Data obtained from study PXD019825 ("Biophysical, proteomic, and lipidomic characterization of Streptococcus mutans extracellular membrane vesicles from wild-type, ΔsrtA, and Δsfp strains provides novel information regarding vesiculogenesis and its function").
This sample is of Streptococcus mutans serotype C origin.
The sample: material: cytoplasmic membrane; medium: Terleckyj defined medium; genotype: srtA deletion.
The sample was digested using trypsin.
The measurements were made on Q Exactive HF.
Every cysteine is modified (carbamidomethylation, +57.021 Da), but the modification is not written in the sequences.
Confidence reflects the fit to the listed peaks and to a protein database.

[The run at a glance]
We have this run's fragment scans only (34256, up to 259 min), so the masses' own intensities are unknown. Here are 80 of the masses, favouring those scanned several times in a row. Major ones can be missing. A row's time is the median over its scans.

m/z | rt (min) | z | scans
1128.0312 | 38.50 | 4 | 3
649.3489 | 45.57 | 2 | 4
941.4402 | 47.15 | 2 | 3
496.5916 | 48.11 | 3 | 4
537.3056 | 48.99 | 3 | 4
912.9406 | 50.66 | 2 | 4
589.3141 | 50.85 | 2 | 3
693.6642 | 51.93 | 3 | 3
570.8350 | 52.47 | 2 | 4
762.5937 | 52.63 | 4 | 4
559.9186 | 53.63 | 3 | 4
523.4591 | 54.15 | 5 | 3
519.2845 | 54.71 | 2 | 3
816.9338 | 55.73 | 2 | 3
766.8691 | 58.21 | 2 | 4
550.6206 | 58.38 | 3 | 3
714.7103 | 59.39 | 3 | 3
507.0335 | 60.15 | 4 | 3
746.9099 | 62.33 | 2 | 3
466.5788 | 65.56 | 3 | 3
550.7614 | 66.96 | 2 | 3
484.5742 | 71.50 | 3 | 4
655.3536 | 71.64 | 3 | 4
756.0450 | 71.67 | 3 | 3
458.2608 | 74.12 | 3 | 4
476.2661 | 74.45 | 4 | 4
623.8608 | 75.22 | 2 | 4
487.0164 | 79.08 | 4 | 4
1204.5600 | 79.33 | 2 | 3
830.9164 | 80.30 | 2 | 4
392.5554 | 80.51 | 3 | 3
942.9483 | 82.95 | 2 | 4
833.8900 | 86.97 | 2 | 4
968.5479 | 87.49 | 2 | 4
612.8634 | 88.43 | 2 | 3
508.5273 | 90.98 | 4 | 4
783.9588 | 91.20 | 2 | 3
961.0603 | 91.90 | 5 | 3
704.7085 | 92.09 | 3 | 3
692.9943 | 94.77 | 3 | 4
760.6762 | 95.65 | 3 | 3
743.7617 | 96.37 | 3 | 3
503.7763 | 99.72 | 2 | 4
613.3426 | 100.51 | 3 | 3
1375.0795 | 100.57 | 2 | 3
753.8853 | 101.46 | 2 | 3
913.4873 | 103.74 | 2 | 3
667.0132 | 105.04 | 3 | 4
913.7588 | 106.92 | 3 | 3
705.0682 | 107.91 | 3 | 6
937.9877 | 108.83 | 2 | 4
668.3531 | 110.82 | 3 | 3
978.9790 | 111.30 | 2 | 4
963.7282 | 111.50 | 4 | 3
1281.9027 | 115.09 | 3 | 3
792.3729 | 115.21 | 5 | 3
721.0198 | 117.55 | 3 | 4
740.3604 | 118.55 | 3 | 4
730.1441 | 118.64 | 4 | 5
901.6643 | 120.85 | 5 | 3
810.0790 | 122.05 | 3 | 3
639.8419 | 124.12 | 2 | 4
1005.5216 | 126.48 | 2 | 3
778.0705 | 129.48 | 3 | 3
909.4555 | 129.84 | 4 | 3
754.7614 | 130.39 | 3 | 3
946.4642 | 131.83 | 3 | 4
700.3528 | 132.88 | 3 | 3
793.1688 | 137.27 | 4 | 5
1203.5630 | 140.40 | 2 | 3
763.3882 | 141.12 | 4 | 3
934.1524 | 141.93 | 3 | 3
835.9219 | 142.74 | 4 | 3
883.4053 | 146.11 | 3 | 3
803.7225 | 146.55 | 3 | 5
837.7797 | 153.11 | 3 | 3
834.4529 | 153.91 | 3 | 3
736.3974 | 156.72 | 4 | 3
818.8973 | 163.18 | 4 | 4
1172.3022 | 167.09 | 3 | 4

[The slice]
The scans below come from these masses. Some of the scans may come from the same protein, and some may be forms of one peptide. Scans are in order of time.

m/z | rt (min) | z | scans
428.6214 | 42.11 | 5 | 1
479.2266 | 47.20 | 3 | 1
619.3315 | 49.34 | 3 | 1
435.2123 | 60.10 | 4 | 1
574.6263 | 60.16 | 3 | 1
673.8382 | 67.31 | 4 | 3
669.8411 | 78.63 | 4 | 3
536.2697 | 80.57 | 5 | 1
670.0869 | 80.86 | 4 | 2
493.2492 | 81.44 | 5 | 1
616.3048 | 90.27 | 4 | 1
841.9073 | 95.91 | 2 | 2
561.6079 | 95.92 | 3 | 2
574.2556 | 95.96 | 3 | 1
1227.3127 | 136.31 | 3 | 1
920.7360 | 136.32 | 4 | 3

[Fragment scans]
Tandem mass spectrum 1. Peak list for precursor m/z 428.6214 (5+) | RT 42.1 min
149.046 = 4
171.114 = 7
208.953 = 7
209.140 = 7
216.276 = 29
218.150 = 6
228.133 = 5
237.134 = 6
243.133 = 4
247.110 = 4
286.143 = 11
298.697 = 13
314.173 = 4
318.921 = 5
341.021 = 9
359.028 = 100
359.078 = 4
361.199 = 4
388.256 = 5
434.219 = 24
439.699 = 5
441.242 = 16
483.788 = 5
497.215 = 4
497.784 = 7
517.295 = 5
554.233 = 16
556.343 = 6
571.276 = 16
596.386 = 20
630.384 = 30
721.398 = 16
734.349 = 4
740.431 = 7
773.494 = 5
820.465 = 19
Peak labels: y4 (434.219), y5 +H (571.276), y5^2 (286.143), y6 +Y (734.349), y8^2 +GS (439.699), y9^2 +D (497.215), y11^2 +GG (554.233), b7 (721.398), b7^2 (361.199), b8 +V (820.465), internal IGG (228.133)
Proposed peptide: KHGIEGVVVIGGDGSYHGAMR
Confidence: good
Likely co-fragmented peptide: VKTNLVIEAVAK, 3+, precursor 428.93. Ions: y2 (218.150), y4 (388.256), y5 (517.295), b5 (556.343), y6 (630.384)

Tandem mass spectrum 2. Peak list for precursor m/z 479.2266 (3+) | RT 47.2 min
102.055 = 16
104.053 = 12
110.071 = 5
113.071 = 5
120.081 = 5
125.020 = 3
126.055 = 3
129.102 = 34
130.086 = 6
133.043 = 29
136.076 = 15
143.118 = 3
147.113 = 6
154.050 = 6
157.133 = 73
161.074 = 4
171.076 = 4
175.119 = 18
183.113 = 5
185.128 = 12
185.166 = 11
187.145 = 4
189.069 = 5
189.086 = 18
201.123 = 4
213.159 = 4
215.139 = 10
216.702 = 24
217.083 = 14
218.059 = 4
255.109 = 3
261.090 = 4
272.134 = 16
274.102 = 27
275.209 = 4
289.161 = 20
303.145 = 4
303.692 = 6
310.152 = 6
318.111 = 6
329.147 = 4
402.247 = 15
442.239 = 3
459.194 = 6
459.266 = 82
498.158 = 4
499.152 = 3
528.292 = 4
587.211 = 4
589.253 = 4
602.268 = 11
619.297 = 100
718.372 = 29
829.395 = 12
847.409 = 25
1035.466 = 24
Peak labels: y1 +R (175.119), y2 +N (289.161), y3 +I (402.247), y4 +G (459.266), y5 +C (619.297), y5^2 (310.152), y6 +V (718.372), y7 +E (847.409), y9 +GM (1035.466), b2 +AI (185.128), y2-17 (272.134), y4-17 (442.239), y5-17 (602.268), y7-18 (829.395), a2 (157.133), internal GM-28 (161.074), internal IS-18 (183.113), internal GM (189.069), internal SE-28 (189.086), internal IS (201.123), internal SE (217.083), internal CG (218.059), internal ME (261.090), internal SEG (274.102), internal EGM (318.111), immonium E (102.055), immonium M (104.053), immonium C(cam) (133.043)
Proposed peptide: AISEGMEVCGINR
Confidence: firm

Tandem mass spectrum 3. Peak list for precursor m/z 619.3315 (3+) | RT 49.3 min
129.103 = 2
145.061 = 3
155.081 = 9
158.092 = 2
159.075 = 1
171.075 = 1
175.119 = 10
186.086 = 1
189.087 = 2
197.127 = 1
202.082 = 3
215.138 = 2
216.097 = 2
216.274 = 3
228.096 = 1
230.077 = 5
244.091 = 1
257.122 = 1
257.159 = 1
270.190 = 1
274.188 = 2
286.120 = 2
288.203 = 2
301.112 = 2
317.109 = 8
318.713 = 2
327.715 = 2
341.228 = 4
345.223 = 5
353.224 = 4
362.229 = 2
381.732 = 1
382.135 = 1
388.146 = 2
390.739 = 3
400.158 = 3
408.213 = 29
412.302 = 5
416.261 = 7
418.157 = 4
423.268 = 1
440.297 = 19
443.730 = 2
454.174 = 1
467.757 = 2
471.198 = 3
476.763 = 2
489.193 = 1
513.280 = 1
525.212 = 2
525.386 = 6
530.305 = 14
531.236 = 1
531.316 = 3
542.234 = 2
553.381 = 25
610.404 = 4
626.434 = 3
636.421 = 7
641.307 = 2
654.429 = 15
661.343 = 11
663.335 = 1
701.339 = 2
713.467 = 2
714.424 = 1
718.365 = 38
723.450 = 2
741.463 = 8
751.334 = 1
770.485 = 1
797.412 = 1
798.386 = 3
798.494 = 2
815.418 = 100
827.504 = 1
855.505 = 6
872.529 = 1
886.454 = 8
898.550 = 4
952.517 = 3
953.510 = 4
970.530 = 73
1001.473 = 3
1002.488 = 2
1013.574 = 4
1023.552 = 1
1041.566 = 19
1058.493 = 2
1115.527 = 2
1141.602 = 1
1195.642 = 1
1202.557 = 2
Peak labels: y1 +R (175.119), y2 +V (274.188), y3 +A (345.223), y4 +A (416.261), y5 +N (530.305), y6 +M (661.343), y7 +G (718.365), y8 +P (815.418), y8^2 (408.213), y9 +A (886.454), y9^2 (443.730), y10 +D (1001.473), y12 +GG (1115.527), y13 +S (1202.557), b2 +RI (270.190), b3 +A (341.228), b4 +V (440.297), b5 +L (553.381), b6 +T (654.429), b6^2 (327.715), b7 +S (741.463), b9 +GG (855.505), b10 +D (970.530), b11 +A (1041.566), b13 +PG (1195.642), y1-17 (158.092), y2-17 (257.159), y5-17 (513.280), y7-17 (701.339), y8-17 (798.386), b4-17 (423.268), b6-18 (636.421), b6-18^2 (318.713), b7-18 (723.450), b7-18^2 (362.229), b8-18^2 (390.739), b10-18 (952.517), b10-17 (953.510), b10-18^2 (476.763), b11-18 (1023.552), a4 (412.302), a5 (525.386), a6 (626.434), a7 (713.467), a9 (827.504), a11 (1013.574), internal SG (145.061), internal PG (155.081), internal TS-18 (171.075), internal NA (186.086), internal TS (189.087), internal LT-18 (197.127), internal SGG (202.082), internal LT (215.138), internal GGD (230.077), internal GDA (244.091), internal NAA (257.122), internal PGM (286.120), internal GGDA (301.112), internal SGGD (317.109), internal PGMNA (471.198), internal PGMNAA (542.234)
Proposed peptide: RIAVLTSGGDAPGMNAAVR
Confidence: firm

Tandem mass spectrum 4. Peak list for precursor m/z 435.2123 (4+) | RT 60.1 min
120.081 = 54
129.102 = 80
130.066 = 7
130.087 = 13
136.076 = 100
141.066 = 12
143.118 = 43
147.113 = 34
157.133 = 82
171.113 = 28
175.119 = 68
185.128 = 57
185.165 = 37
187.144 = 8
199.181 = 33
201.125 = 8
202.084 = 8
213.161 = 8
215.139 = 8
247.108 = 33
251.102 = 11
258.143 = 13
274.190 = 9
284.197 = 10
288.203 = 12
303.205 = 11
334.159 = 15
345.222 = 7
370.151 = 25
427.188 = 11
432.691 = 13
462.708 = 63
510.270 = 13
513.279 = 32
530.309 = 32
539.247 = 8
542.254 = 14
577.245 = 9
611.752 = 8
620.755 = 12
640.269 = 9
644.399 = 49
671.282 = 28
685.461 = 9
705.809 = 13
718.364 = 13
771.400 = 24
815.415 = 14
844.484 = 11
Compared with scan 3, this peptide measures about 118.15 Da lighter. Recurring here: scan 3's y1, y2, y3, y5, y7 and y8.
Peak labels: y1 +R (175.119), y2 +V (274.190), y3 +A (345.222), y5 +NA (530.309), y7 +GM (718.364), y8 +P (815.415), y12^2 (577.245), y13^2 +S (620.755), y14^2 +T (671.282), b2 +IA (185.128), b3 +V (284.197), y5-17 (513.279), y13-18^2 (611.752), a2 (157.133), internal SGG (202.084)
Proposed peptide: IAVLTSGGDAPGMNAAVR with a calcium ion in place of two protons (+37.947 Da) (unlocalised)
Confidence: good

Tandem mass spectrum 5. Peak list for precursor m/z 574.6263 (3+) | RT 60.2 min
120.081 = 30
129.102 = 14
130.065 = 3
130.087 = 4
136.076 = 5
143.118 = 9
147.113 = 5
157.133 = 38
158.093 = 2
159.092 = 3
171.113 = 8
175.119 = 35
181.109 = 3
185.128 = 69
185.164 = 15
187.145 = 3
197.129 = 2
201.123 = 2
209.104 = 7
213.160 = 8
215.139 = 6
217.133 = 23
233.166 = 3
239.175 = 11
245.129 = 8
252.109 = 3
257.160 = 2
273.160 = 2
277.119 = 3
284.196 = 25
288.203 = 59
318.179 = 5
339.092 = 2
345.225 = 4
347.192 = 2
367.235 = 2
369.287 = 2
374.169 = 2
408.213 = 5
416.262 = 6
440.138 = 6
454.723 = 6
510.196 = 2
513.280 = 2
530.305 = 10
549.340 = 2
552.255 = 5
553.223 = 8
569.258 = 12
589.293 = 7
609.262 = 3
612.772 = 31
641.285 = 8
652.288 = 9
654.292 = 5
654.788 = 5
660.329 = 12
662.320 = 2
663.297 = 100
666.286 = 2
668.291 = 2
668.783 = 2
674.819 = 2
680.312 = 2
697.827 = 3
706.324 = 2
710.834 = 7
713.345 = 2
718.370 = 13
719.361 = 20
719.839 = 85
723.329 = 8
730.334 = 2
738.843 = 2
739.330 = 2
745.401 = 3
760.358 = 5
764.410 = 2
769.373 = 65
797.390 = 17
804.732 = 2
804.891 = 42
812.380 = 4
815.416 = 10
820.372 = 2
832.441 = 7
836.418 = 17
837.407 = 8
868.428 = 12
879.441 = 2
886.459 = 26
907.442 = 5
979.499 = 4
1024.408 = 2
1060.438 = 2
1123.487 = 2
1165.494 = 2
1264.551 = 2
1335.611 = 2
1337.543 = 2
Against scan 4, the neutral mass is about 15.96 Da lighter. Shared peaks include that scan's b2, b3, y1, y3, y5, y7 and y8. Moved by the same mass, divided by the ion's charge: scan 4's y12^2 to 569.258, y13^2 to 612.772, y14^2 to 663.297.
Peak labels: y1 +R (175.119), y3 +AV (345.225), y4 +A (416.262), y5 +N (530.305), y7 +GM (718.370), y8 +P (815.416), y8^2 (408.213), y9 +A (886.459), y12^2 +GGD[+21.9819] (569.258), y13^2 +S (612.772), y14^2 +T (663.297), y15^2 +L (719.839), y16^2 +V (769.373), y17^2 +A (804.891), b2 +IA (185.128), b3 +V (284.196), b9 (836.418), b10 +A (907.442), y1-17 (158.093), y2-17 (257.160), y5-17 (513.280), y14-18^2 (654.292), y14-17^2 (654.788), y15-18^2 (710.834), a2 (157.133), internal AV-28 (143.118), internal AV (171.113), internal VL-28 (185.164), internal LT-28 (187.145), internal LT-18 (197.129), internal VL (213.160), internal LT (215.139), internal SGGD[+21.9819] (339.092)
Proposed peptide: IAVLTSGGDAPGMNAAVR + a sodium ion in place of a proton (+21.982 Da) (site open)
Confidence: good

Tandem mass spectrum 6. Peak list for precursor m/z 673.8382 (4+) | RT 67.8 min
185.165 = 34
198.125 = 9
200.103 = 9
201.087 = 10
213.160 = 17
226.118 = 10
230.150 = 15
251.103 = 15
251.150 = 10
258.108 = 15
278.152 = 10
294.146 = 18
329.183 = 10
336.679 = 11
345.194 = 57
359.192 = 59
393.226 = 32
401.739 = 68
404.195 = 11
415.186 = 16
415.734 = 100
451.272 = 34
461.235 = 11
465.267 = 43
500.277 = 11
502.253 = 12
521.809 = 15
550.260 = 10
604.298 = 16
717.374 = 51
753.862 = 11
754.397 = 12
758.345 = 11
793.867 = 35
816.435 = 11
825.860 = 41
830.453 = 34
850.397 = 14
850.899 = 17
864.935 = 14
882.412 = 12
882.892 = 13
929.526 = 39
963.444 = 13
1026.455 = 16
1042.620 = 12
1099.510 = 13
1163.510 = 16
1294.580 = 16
Peak labels: y2 +M[+15.9949]K (294.146), y9 (1026.455), y10 +H (1163.510), y15^2 (825.860), y16^2 +L (882.412), b5 (604.298), b6 +L (717.374), b6^2 (359.192), b7 +I (830.453), b7^2 (415.734), b8 +V (929.526), b8^2 (465.267), b9 +L (1042.620), b9^2 (521.809), y2-64 (230.150), y3-18 (404.195), y5-64 (500.277), y10-64 (1099.510), y15-64^2 (793.867), b2-18 (198.125), internal IV-28 (185.165), internal AQ (200.103), internal AE (201.087), internal IV (213.160), internal HL (251.150), internal AEG (258.108), internal NHHL (502.253)
Proposed peptide: SKNHHLIVLAEGVMHGEEFAAQM[+15.9949]K
Confidence: good

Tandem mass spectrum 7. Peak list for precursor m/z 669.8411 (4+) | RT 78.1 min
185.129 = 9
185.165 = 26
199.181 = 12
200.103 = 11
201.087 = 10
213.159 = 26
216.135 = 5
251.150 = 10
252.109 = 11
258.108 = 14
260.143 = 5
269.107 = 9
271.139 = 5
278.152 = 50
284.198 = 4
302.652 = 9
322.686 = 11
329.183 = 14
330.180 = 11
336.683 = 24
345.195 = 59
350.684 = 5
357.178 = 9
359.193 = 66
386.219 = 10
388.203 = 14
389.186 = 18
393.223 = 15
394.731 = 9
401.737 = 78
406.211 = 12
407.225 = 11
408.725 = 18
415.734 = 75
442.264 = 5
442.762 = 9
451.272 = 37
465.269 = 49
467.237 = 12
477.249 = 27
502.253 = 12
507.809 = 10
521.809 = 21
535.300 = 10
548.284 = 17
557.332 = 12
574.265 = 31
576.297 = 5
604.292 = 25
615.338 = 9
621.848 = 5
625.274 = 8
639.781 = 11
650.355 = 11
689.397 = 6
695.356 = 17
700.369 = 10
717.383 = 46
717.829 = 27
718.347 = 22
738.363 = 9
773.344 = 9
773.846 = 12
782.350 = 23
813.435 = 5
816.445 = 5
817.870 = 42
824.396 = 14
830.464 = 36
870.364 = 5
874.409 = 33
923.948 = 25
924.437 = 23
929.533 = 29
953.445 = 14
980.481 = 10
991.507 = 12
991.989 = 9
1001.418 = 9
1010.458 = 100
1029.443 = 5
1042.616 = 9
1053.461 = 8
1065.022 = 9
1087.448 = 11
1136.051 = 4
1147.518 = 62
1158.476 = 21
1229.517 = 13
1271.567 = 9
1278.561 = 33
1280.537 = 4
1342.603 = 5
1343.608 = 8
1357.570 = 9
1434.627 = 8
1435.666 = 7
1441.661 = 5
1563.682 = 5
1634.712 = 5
Against scan 6, the neutral mass is about 15.99 Da lighter. The peaks in common include that scan's b6, b6^2, b7, b7^2, b8, b8^2, b9 and b9^2. Moved by the same mass, divided by the ion's charge: scan 6's y2 to 278.152, y9 to 1010.458, y10 to 1147.518, y15^2 to 817.870, y16^2 to 874.409.
Peak labels: y2 +MK (278.152), y3 +Q (406.211), y4 +A (477.249), y5 +A (548.284), y6 +F (695.356), y7 +E (824.396), y8 +E (953.445), y9 +G (1010.458), y10 +H (1147.518), y10^2 (574.265), y11 +M (1278.561), y11^2 (639.781), y13^2 +GV (717.829), y14 +E (1563.682), y14^2 (782.350), y15 +A (1634.712), y15^2 (817.870), y16^2 +L (874.409), y17^2 +V (923.948), y18^2 +I (980.481), b2 +SK (216.135), b3 +N (330.180), b4 +H (467.237), b5 +H (604.292), b5^2 (302.652), b6 +L (717.383), b6^2 (359.193), b7 +I (830.464), b7^2 (415.734), b8 +V (929.533), b8^2 (465.269), b9 +L (1042.616), b9^2 (521.809), b10^2 +A (557.332), b11^2 +E (621.848), b12^2 +G (650.355), b18^2 (991.507), b19^2 +F (1065.022), y2-18 (260.143), y3-18 (388.203), y3-17 (389.186), y14-18^2 (773.344), y14-17^2 (773.846), b6-17^2 (350.684), b7-17 (813.435), b7-17^2 (407.225), a5 (576.297), internal LA (185.129), internal IV-28 (185.165), internal AQ (200.103), internal AE (201.087), internal IV (213.159), internal HL (251.150), internal NH (252.109), internal AEG (258.108), internal MH (269.107), internal AAQ (271.139), internal VLA (284.198), internal AEGV (357.178), internal NHHL (502.253)
Proposed peptide: SKNHHLIVLAEGVMHGEEFAAQMK
Confidence: firm

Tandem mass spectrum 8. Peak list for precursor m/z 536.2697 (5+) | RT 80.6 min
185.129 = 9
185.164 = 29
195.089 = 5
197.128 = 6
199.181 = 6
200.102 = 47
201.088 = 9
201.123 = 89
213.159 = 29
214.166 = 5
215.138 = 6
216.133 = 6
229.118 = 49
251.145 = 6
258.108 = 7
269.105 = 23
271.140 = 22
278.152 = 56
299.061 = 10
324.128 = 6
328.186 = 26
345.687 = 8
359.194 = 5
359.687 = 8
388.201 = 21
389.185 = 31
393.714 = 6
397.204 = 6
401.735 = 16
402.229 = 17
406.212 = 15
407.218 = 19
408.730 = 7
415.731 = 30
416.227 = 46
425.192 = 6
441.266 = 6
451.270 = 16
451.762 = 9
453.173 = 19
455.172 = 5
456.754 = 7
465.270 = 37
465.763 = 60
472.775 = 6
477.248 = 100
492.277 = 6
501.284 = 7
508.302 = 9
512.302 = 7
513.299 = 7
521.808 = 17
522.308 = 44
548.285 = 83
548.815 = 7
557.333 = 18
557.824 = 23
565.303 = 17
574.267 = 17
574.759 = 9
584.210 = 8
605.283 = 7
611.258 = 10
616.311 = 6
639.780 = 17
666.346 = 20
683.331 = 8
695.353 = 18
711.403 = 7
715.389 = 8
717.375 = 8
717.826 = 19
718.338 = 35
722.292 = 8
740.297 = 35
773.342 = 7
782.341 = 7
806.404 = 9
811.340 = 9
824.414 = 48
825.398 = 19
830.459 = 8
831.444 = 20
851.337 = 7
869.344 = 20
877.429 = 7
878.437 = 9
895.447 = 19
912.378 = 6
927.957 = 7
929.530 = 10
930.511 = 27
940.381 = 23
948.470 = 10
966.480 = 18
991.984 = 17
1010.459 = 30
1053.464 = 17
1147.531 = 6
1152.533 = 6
Relative to scan 7, the neutral mass is about 0.98 Da heavier. Shared peaks include that scan's y5, y6, y9, y10, y10^2, y11^2, y13^2 and y14^2. Moved by the same mass, divided by the ion's charge: scan 7's b5 to 605.283, b6^2 to 359.687, b7 to 831.444, b7^2 to 416.227, b8 to 930.511.
Peak labels: y2 +MK (278.152), y3 +Q (406.212), y4 +A (477.248), y5 +A (548.285), y6 +F (695.353), y9 +GEE (1010.459), y10 +H (1147.531), y10^2 (574.267), y11^2 +M (639.780), y13^2 +GV (717.826), y14^2 +E (782.341), y17^3 +VLA (616.311), b2 +SK (216.133), b5 +N[+0.9840]HH (605.283), b6^2 +L (359.687), b7 +I (831.444), b7^2 (416.227), b8 +V (930.511), b8^2 (465.763), b9^2 +L (522.308), b10^2 +A (557.824), b18^2 (991.984), y3-18 (388.201), y3-17 (389.185), y14-18^2 (773.342), b7-18^2 (407.218), b8-18^2 (456.754), b9-18^2 (513.299), b10-18^2 (548.815), internal AEG (258.108), internal AAQ (271.140), internal HGE (324.128), internal HGEE (453.173), internal MHGE (455.172)
Proposed peptide: SKN[+0.9840]HHLIVLAEGVMHGEEFAAQMK
Confidence: good

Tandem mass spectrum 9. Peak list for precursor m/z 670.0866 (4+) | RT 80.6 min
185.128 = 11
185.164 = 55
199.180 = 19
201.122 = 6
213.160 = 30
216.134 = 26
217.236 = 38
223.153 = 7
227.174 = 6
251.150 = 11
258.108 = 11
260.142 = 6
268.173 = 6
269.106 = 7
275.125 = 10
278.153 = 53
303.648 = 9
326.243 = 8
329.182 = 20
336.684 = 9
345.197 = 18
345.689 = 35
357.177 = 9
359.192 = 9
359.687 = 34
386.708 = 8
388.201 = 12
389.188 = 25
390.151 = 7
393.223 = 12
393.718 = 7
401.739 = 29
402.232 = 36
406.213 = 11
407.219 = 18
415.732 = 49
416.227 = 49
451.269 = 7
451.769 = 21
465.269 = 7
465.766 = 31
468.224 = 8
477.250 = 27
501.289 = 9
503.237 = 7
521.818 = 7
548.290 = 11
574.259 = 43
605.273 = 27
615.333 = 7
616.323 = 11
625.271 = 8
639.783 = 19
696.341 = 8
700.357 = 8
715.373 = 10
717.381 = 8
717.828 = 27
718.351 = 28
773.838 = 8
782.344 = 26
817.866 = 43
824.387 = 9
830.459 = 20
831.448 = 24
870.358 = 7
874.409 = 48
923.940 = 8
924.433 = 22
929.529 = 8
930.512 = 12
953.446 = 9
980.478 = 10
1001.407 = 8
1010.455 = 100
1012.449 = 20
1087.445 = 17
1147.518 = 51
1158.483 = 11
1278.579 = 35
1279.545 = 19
The same neutral mass as scan 8, at another charge and at about the same time. Shared peaks include scan 8's y4, y5, y9, y10, y10^2, y11^2, y13^2 and y14^2.
Peak labels: y2 +MK (278.153), y3 +Q (406.213), y4 +A (477.250), y5 +A (548.290), y7 +EF (824.387), y8 +E (953.446), y9 +G (1010.455), y10 +H (1147.518), y10^2 (574.259), y11 +M (1278.579), y11^2 (639.783), y13^2 +GV (717.828), y14^2 +E (782.344), y15^2 +A (817.866), y16^2 +L (874.409), y17^2 +V (923.940), y18^2 +I (980.478), b2 +SK (216.134), b4 +N[+0.9840]H (468.224), b5 +H (605.273), b6 +L (718.351), b6^2 (359.687), b7 +I (831.448), b7^2 (416.227), b8 +V (930.512), b8^2 (465.766), y2-18 (260.142), y3-18 (388.201), y3-17 (389.188), y14-17^2 (773.838), b6-18 (700.357), b7-18^2 (407.219), internal LA (185.128), internal IV-28 (185.164), internal LI-28 (199.180), internal IV (213.160), internal HL-28 (223.153), internal LI (227.174), internal HL (251.150), internal AEG (258.108), internal MH (269.106), internal HH (275.125), internal LIV (326.243), internal AEGV (357.177), internal N[+0.9840]HH (390.151), internal HHLI (501.289), internal N[+0.9840]HHL (503.237)
Proposed peptide: SKN[+0.9840]HHLIVLAEGVMHGEEFAAQMK
Confidence: good

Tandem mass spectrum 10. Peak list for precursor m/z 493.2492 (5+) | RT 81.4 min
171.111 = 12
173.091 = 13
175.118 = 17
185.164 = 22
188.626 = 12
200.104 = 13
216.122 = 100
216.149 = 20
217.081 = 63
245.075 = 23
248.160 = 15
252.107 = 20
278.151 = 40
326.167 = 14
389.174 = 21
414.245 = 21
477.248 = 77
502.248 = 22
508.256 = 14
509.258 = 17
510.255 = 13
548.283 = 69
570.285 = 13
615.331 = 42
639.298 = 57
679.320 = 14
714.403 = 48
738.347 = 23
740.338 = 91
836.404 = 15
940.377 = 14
Peak labels: y2 +MK (278.151), y4 +AQ (477.248), y5 +A (548.283), b2 +NH (252.107), b4 +HL (502.248), b5 +I (615.331), b6 +V (714.403), b7^2 +L (414.245)
Proposed peptide: NHHLIVLAEGVMHGEEFAAQMK as its M+1 isotope
Confidence: good

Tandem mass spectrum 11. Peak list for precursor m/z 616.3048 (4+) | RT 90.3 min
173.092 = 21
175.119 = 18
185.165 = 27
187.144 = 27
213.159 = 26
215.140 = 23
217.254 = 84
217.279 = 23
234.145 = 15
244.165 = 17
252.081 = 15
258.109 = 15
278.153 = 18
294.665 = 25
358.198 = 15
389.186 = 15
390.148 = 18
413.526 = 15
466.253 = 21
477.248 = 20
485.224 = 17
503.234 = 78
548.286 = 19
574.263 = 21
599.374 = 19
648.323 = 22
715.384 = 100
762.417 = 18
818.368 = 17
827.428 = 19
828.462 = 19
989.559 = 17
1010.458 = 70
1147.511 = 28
Compared with scan 8, the neutral mass is about 215.12 Da lighter. Shared peaks include that scan's y2, y4, y5, y9, y10 and y10^2. Moved by the same mass, divided by the ion's charge: that scan's b8 to 715.384 (b6 here), b8^2 to 358.198 (b6^2 here).
Peak labels: y2 +MK (278.153), y4 +AQ (477.248), y5 +A (548.286), y9 (1010.458), y10 +H (1147.511), y10^2 (574.263), b3 +N[+0.9840]HH (390.148), b4 +L (503.234), b6 +IV (715.384), b6^2 (358.198), b7 +L (828.462), y3-17 (389.186), b4-18 (485.224), internal IV-28 (185.165), internal IV (213.159), internal AEG (258.109)
Proposed peptide: N[+0.9840]HHLIVLAEGVMHGEEFAAQMK
Confidence: good

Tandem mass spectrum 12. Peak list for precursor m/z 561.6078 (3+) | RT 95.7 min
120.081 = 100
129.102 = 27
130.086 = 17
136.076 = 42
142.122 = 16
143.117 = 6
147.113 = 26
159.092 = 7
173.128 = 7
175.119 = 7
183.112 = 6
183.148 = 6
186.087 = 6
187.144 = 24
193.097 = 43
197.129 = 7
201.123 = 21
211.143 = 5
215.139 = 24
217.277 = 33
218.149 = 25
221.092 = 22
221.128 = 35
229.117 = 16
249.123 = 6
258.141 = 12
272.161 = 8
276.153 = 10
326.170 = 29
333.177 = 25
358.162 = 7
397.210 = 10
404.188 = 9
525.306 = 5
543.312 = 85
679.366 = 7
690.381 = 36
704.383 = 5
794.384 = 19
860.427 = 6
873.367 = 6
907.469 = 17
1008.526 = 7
Peak labels: y1 +K (147.113), y2 +A (218.149), y3 +D (333.177), y5 +PL (543.312), y5^2 (272.161), y6 +F (690.381), b2 +GY (221.092), y1-18 (129.102), y1-17 (130.086), y2-17 (201.123), y5-18 (525.306), a2 (193.097), internal PL-28 (183.148), internal PL (211.143), internal VE (229.117), internal PLD (326.170), internal PLDA (397.210), immonium F (120.081), immonium Y (136.076)
Proposed peptide: GYAGMVEGDIFPLDAK
Confidence: good

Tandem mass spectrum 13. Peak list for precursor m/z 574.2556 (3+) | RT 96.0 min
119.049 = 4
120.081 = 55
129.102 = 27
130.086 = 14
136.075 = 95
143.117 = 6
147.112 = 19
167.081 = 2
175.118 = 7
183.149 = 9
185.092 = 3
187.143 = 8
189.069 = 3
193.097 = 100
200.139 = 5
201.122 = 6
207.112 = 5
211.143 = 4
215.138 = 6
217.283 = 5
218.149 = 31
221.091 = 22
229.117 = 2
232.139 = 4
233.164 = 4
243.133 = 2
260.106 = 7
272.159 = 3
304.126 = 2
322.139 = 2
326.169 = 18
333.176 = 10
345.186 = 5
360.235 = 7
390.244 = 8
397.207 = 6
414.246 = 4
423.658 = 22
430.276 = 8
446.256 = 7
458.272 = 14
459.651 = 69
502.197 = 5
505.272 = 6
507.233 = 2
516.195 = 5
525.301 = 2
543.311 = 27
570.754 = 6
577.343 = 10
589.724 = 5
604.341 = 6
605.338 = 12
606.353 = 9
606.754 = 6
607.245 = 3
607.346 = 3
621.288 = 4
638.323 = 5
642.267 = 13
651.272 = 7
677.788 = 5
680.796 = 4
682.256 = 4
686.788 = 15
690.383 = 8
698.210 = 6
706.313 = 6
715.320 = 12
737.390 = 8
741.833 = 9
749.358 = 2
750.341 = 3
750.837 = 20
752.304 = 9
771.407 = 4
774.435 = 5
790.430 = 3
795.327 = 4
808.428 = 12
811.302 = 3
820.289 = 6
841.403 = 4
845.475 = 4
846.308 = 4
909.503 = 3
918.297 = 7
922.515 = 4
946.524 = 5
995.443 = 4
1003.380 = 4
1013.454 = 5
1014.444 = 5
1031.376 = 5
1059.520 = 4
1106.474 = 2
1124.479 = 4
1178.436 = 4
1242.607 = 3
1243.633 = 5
Compared with scan 12, the neutral mass is about 37.94 Da heavier. The peaks in common include scan 12's b2, y1, y2, y3, y5, y5^2 and y6.
Peak labels: y1 +K (147.112), y2 +A (218.149), y3 +D (333.176), y4 +L (446.256), y5 +P (543.311), y5^2 (272.159), y6 +F (690.383), y9 +GD[+37.9469]I (1013.454), y9^2 (507.233), y11^2 +VE (621.288), y13^2 +GM (715.320), y14^2 +A (750.837), b2 +GY (221.091), b9 (918.297), b10 +I (1031.376), b11 +F (1178.436), y1-18 (129.102), y1-17 (130.086), y2-18 (200.139), y2-17 (201.122), y5-18 (525.301), y9-18 (995.443), y10-18 (1124.479), y13-18^2 (706.313), y14-18^2 (741.833), a2 (193.097), a10 (1003.380), internal PL-28 (183.149), internal GM (189.069), internal PL (211.143), internal VE (229.117), internal AGM (260.106), internal PLD (326.169), internal PLDA (397.207), immonium F (120.081), immonium Y (136.075)
Proposed peptide: GYAGMVEGDIFPLDAK with a calcium ion in place of two protons (+37.947 Da) (unlocalised)
Confidence: good

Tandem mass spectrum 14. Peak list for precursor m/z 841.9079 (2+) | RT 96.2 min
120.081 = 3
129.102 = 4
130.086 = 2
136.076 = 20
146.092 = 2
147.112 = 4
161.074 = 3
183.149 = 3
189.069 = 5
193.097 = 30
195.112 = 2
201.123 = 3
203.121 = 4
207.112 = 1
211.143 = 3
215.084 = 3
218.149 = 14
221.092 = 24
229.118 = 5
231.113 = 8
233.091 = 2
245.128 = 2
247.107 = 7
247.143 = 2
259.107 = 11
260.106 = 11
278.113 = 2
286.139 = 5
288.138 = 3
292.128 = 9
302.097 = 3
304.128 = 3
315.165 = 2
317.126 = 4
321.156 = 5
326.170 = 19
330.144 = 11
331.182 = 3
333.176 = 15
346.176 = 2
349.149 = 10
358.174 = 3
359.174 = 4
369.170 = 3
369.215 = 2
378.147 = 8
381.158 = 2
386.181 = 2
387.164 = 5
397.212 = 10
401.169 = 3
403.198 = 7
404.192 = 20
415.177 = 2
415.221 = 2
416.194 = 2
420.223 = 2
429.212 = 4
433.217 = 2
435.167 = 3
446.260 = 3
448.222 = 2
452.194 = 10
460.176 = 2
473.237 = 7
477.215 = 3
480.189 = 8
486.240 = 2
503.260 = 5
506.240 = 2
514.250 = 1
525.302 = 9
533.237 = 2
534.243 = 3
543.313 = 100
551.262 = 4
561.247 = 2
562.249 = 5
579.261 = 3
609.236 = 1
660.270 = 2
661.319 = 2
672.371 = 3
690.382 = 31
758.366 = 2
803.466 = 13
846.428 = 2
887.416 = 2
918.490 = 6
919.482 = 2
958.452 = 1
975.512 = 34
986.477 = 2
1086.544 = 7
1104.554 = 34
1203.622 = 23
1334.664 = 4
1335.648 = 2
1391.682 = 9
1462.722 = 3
The same neutral mass as scan 12, at another charge and at about the same time. Recurring here: scan 12's b2, y1, y2, y3, y5 and y6.
Peak labels: y1 +K (147.112), y2 +A (218.149), y3 +D (333.176), y4 +L (446.260), y5 +P (543.313), y6 +F (690.382), y7 +I (803.466), y8 +D (918.490), y9 +G (975.512), y10 +E (1104.554), y11 +V (1203.622), y12 +M (1334.664), y13 +G (1391.682), y14 +A (1462.722), b2 +GY (221.092), b3 +A (292.128), b4 +G (349.149), b5 +M (480.189), b6 +V (579.261), y1-18 (129.102), y1-17 (130.086), y2-17 (201.123), y3-18 (315.165), y5-18 (525.302), y6-18 (672.371), y10-18 (1086.544), b6-18 (561.247), a2 (193.097), a4 (321.156), a5 (452.194), a6 (551.262), internal GM-28 (161.074), internal PL-28 (183.149), internal GM (189.069), internal PL (211.143), internal VE (229.118), internal FP (245.128), internal AGM (260.106), internal VEG (286.139), internal GMV (288.138), internal EGD (302.097), internal PLD (326.170), internal AGMV (359.174), internal VEGD (401.169), internal DIFP (473.237), immonium F (120.081), immonium Y (136.076)
Proposed peptide: GYAGMVEGDIFPLDAK
Confidence: firm

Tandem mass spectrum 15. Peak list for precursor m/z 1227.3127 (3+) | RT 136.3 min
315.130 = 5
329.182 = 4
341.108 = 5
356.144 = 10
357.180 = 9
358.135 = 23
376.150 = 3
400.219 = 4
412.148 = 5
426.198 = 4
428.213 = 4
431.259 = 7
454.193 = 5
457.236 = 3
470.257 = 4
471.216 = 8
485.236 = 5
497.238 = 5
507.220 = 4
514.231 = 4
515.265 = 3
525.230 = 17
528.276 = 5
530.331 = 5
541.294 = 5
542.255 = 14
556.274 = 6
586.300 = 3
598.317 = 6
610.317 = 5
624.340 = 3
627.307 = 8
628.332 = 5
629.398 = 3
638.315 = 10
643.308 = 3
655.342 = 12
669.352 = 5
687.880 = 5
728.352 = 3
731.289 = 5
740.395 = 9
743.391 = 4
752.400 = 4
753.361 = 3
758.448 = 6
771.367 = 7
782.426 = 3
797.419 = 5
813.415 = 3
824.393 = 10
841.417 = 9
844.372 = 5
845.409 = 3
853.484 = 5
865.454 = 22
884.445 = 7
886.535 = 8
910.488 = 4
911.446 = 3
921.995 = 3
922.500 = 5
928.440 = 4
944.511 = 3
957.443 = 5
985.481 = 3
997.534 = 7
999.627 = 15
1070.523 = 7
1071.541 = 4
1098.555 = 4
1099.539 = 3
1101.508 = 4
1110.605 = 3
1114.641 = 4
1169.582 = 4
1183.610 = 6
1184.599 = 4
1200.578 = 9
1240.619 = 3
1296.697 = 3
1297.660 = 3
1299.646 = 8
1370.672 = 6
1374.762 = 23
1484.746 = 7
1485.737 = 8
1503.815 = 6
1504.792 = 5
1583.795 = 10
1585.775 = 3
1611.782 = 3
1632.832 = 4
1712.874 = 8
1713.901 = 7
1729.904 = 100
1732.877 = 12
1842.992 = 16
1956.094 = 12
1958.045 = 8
Peak labels: y4 (431.259), y5 +V (530.331), y6 +V (629.398), y7 +E (758.448), y8 +K (886.535), y9 +I (999.627), y10 +D (1114.641), y12 +PY (1374.762), y12^2 (687.880), y13 +E (1503.815), y13^2 (752.400), y14 +E (1632.832), y15 +P (1729.904), y15^2 (865.454), y16 +I (1842.992), y16^2 (921.995), y17 +I (1956.094), b4 (358.135), b5 +I (471.216), b6 +A (542.255), b7 +L (655.342), b8 +W (841.417), b9 +S (928.440), b10 +G (985.481), b11 +I (1098.555), b12 +A (1169.582), b13 +A (1240.619), b14 +G (1297.660), b17 +ADQ (1611.782), y13-18^2 (743.391), y15-17 (1712.874), y21-17^2 (1183.610), y28-17^2 (1504.792), b4-17 (341.108), b5-17 (454.193), b6-17 (525.230), b7-17 (638.315), b8-17 (824.393), internal ADQ (315.130), internal SGIA (329.182), internal PEE (356.144), internal PYD (376.150), internal ADQI (428.213), internal DQII (470.257), internal PEEPYD (731.289), y16^2+i (922.500)
Proposed peptide: NAGDIALWSGIAAGADQIIIPEEPYDIKEVVANVK
Confidence: firm

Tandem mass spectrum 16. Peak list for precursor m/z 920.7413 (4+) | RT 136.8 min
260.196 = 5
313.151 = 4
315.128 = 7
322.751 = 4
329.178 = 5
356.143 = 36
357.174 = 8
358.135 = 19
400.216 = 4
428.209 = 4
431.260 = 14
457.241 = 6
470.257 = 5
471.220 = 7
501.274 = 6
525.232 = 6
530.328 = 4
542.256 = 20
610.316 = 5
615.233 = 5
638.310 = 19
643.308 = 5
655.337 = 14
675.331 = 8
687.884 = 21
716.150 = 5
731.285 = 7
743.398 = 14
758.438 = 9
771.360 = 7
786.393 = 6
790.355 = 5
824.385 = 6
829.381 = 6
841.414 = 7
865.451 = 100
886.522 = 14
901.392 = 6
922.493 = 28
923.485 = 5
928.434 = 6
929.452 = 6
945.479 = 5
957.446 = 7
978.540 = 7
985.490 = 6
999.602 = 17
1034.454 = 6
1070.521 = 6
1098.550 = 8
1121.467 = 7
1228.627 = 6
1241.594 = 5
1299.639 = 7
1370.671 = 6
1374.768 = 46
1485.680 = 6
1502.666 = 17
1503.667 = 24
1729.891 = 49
Same neutral mass as scan 15, in a different charge state. Recurring here: that scan's y4, y5, y7, y8, y12, y12^2, y15 and y15^2.
Peak labels: y4 (431.260), y5 +V (530.328), y7 +EV (758.438), y8 +K (886.522), y9 +I (999.602), y12 +PYD (1374.768), y12^2 (687.884), y15 +PEE (1729.891), y15^2 (865.451), y17^2 +II (978.540), b4 (358.135), b5 +I (471.220), b6 +A (542.256), b7 +L (655.337), b8 +W (841.414), b9 +S (928.434), b10 +G (985.490), b11 +I (1098.550), y13-18^2 (743.398), b6-17 (525.232), b7-17 (638.310), b8-17 (824.385), internal ADQ (315.128), internal SGIA (329.178), internal PEE (356.143), internal DQI (357.174), internal ADQI (428.209), internal DQII (470.257), internal PEEPYD (731.285)
Proposed peptide: NAGDIALWSGIAAGADQIIIPEEPYDIKEVVANVK
Confidence: good

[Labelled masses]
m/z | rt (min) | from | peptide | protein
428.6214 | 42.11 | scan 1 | KHGIEGVVVIGGDGSYHGAMR | pfkA
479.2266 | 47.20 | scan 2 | AISEGMEVCGINR | pfkA
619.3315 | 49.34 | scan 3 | RIAVLTSGGDAPGMNAAVR | pfkA
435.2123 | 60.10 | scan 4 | IAVLTSGGDAPGMNAAVR and a calcium ion in place of two protons (+37.947 Da), position not fixed by the fragments | pfkA
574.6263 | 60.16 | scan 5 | IAVLTSGGDAPGMNAAVR with a sodium ion in place of a proton (+21.982 Da) (unlocalised) | pfkA
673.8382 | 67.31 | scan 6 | SKNHHLIVLAEGVMHGEEFAAQM[+15.9949]K | pfkA
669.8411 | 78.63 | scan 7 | SKNHHLIVLAEGVMHGEEFAAQMK | pfkA
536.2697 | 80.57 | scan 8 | SKN[+0.9840]HHLIVLAEGVMHGEEFAAQMK | pfkA
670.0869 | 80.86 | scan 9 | SKN[+0.9840]HHLIVLAEGVMHGEEFAAQMK | pfkA
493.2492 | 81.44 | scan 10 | NHHLIVLAEGVMHGEEFAAQMK as its M+1 isotope | pfkA
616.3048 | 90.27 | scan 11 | N[+0.9840]HHLIVLAEGVMHGEEFAAQMK | pfkA
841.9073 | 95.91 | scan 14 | GYAGMVEGDIFPLDAK | pfkA
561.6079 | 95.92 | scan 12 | GYAGMVEGDIFPLDAK | pfkA
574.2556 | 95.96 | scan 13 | GYAGMVEGDIFPLDAK with a calcium ion in place of two protons (+37.947 Da); the site is not settled | pfkA
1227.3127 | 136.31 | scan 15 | NAGDIALWSGIAAGADQIIIPEEPYDIKEVVANVK | pfkA
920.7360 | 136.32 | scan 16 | NAGDIALWSGIAAGADQIIIPEEPYDIKEVVANVK | pfkA

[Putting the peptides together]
- Scans 1, 2, 3, 4, 5, 6, 7, 8, 9, 10, 11, 12, 13, 14, 15 and 16: 8 peptides of ATP-dependent 6-phosphofructokinase (pfkA, Q8DTX6). These scans cover residues 3-21, 27-55, 91-111, 172-206 and 213-236 of its 337 residues.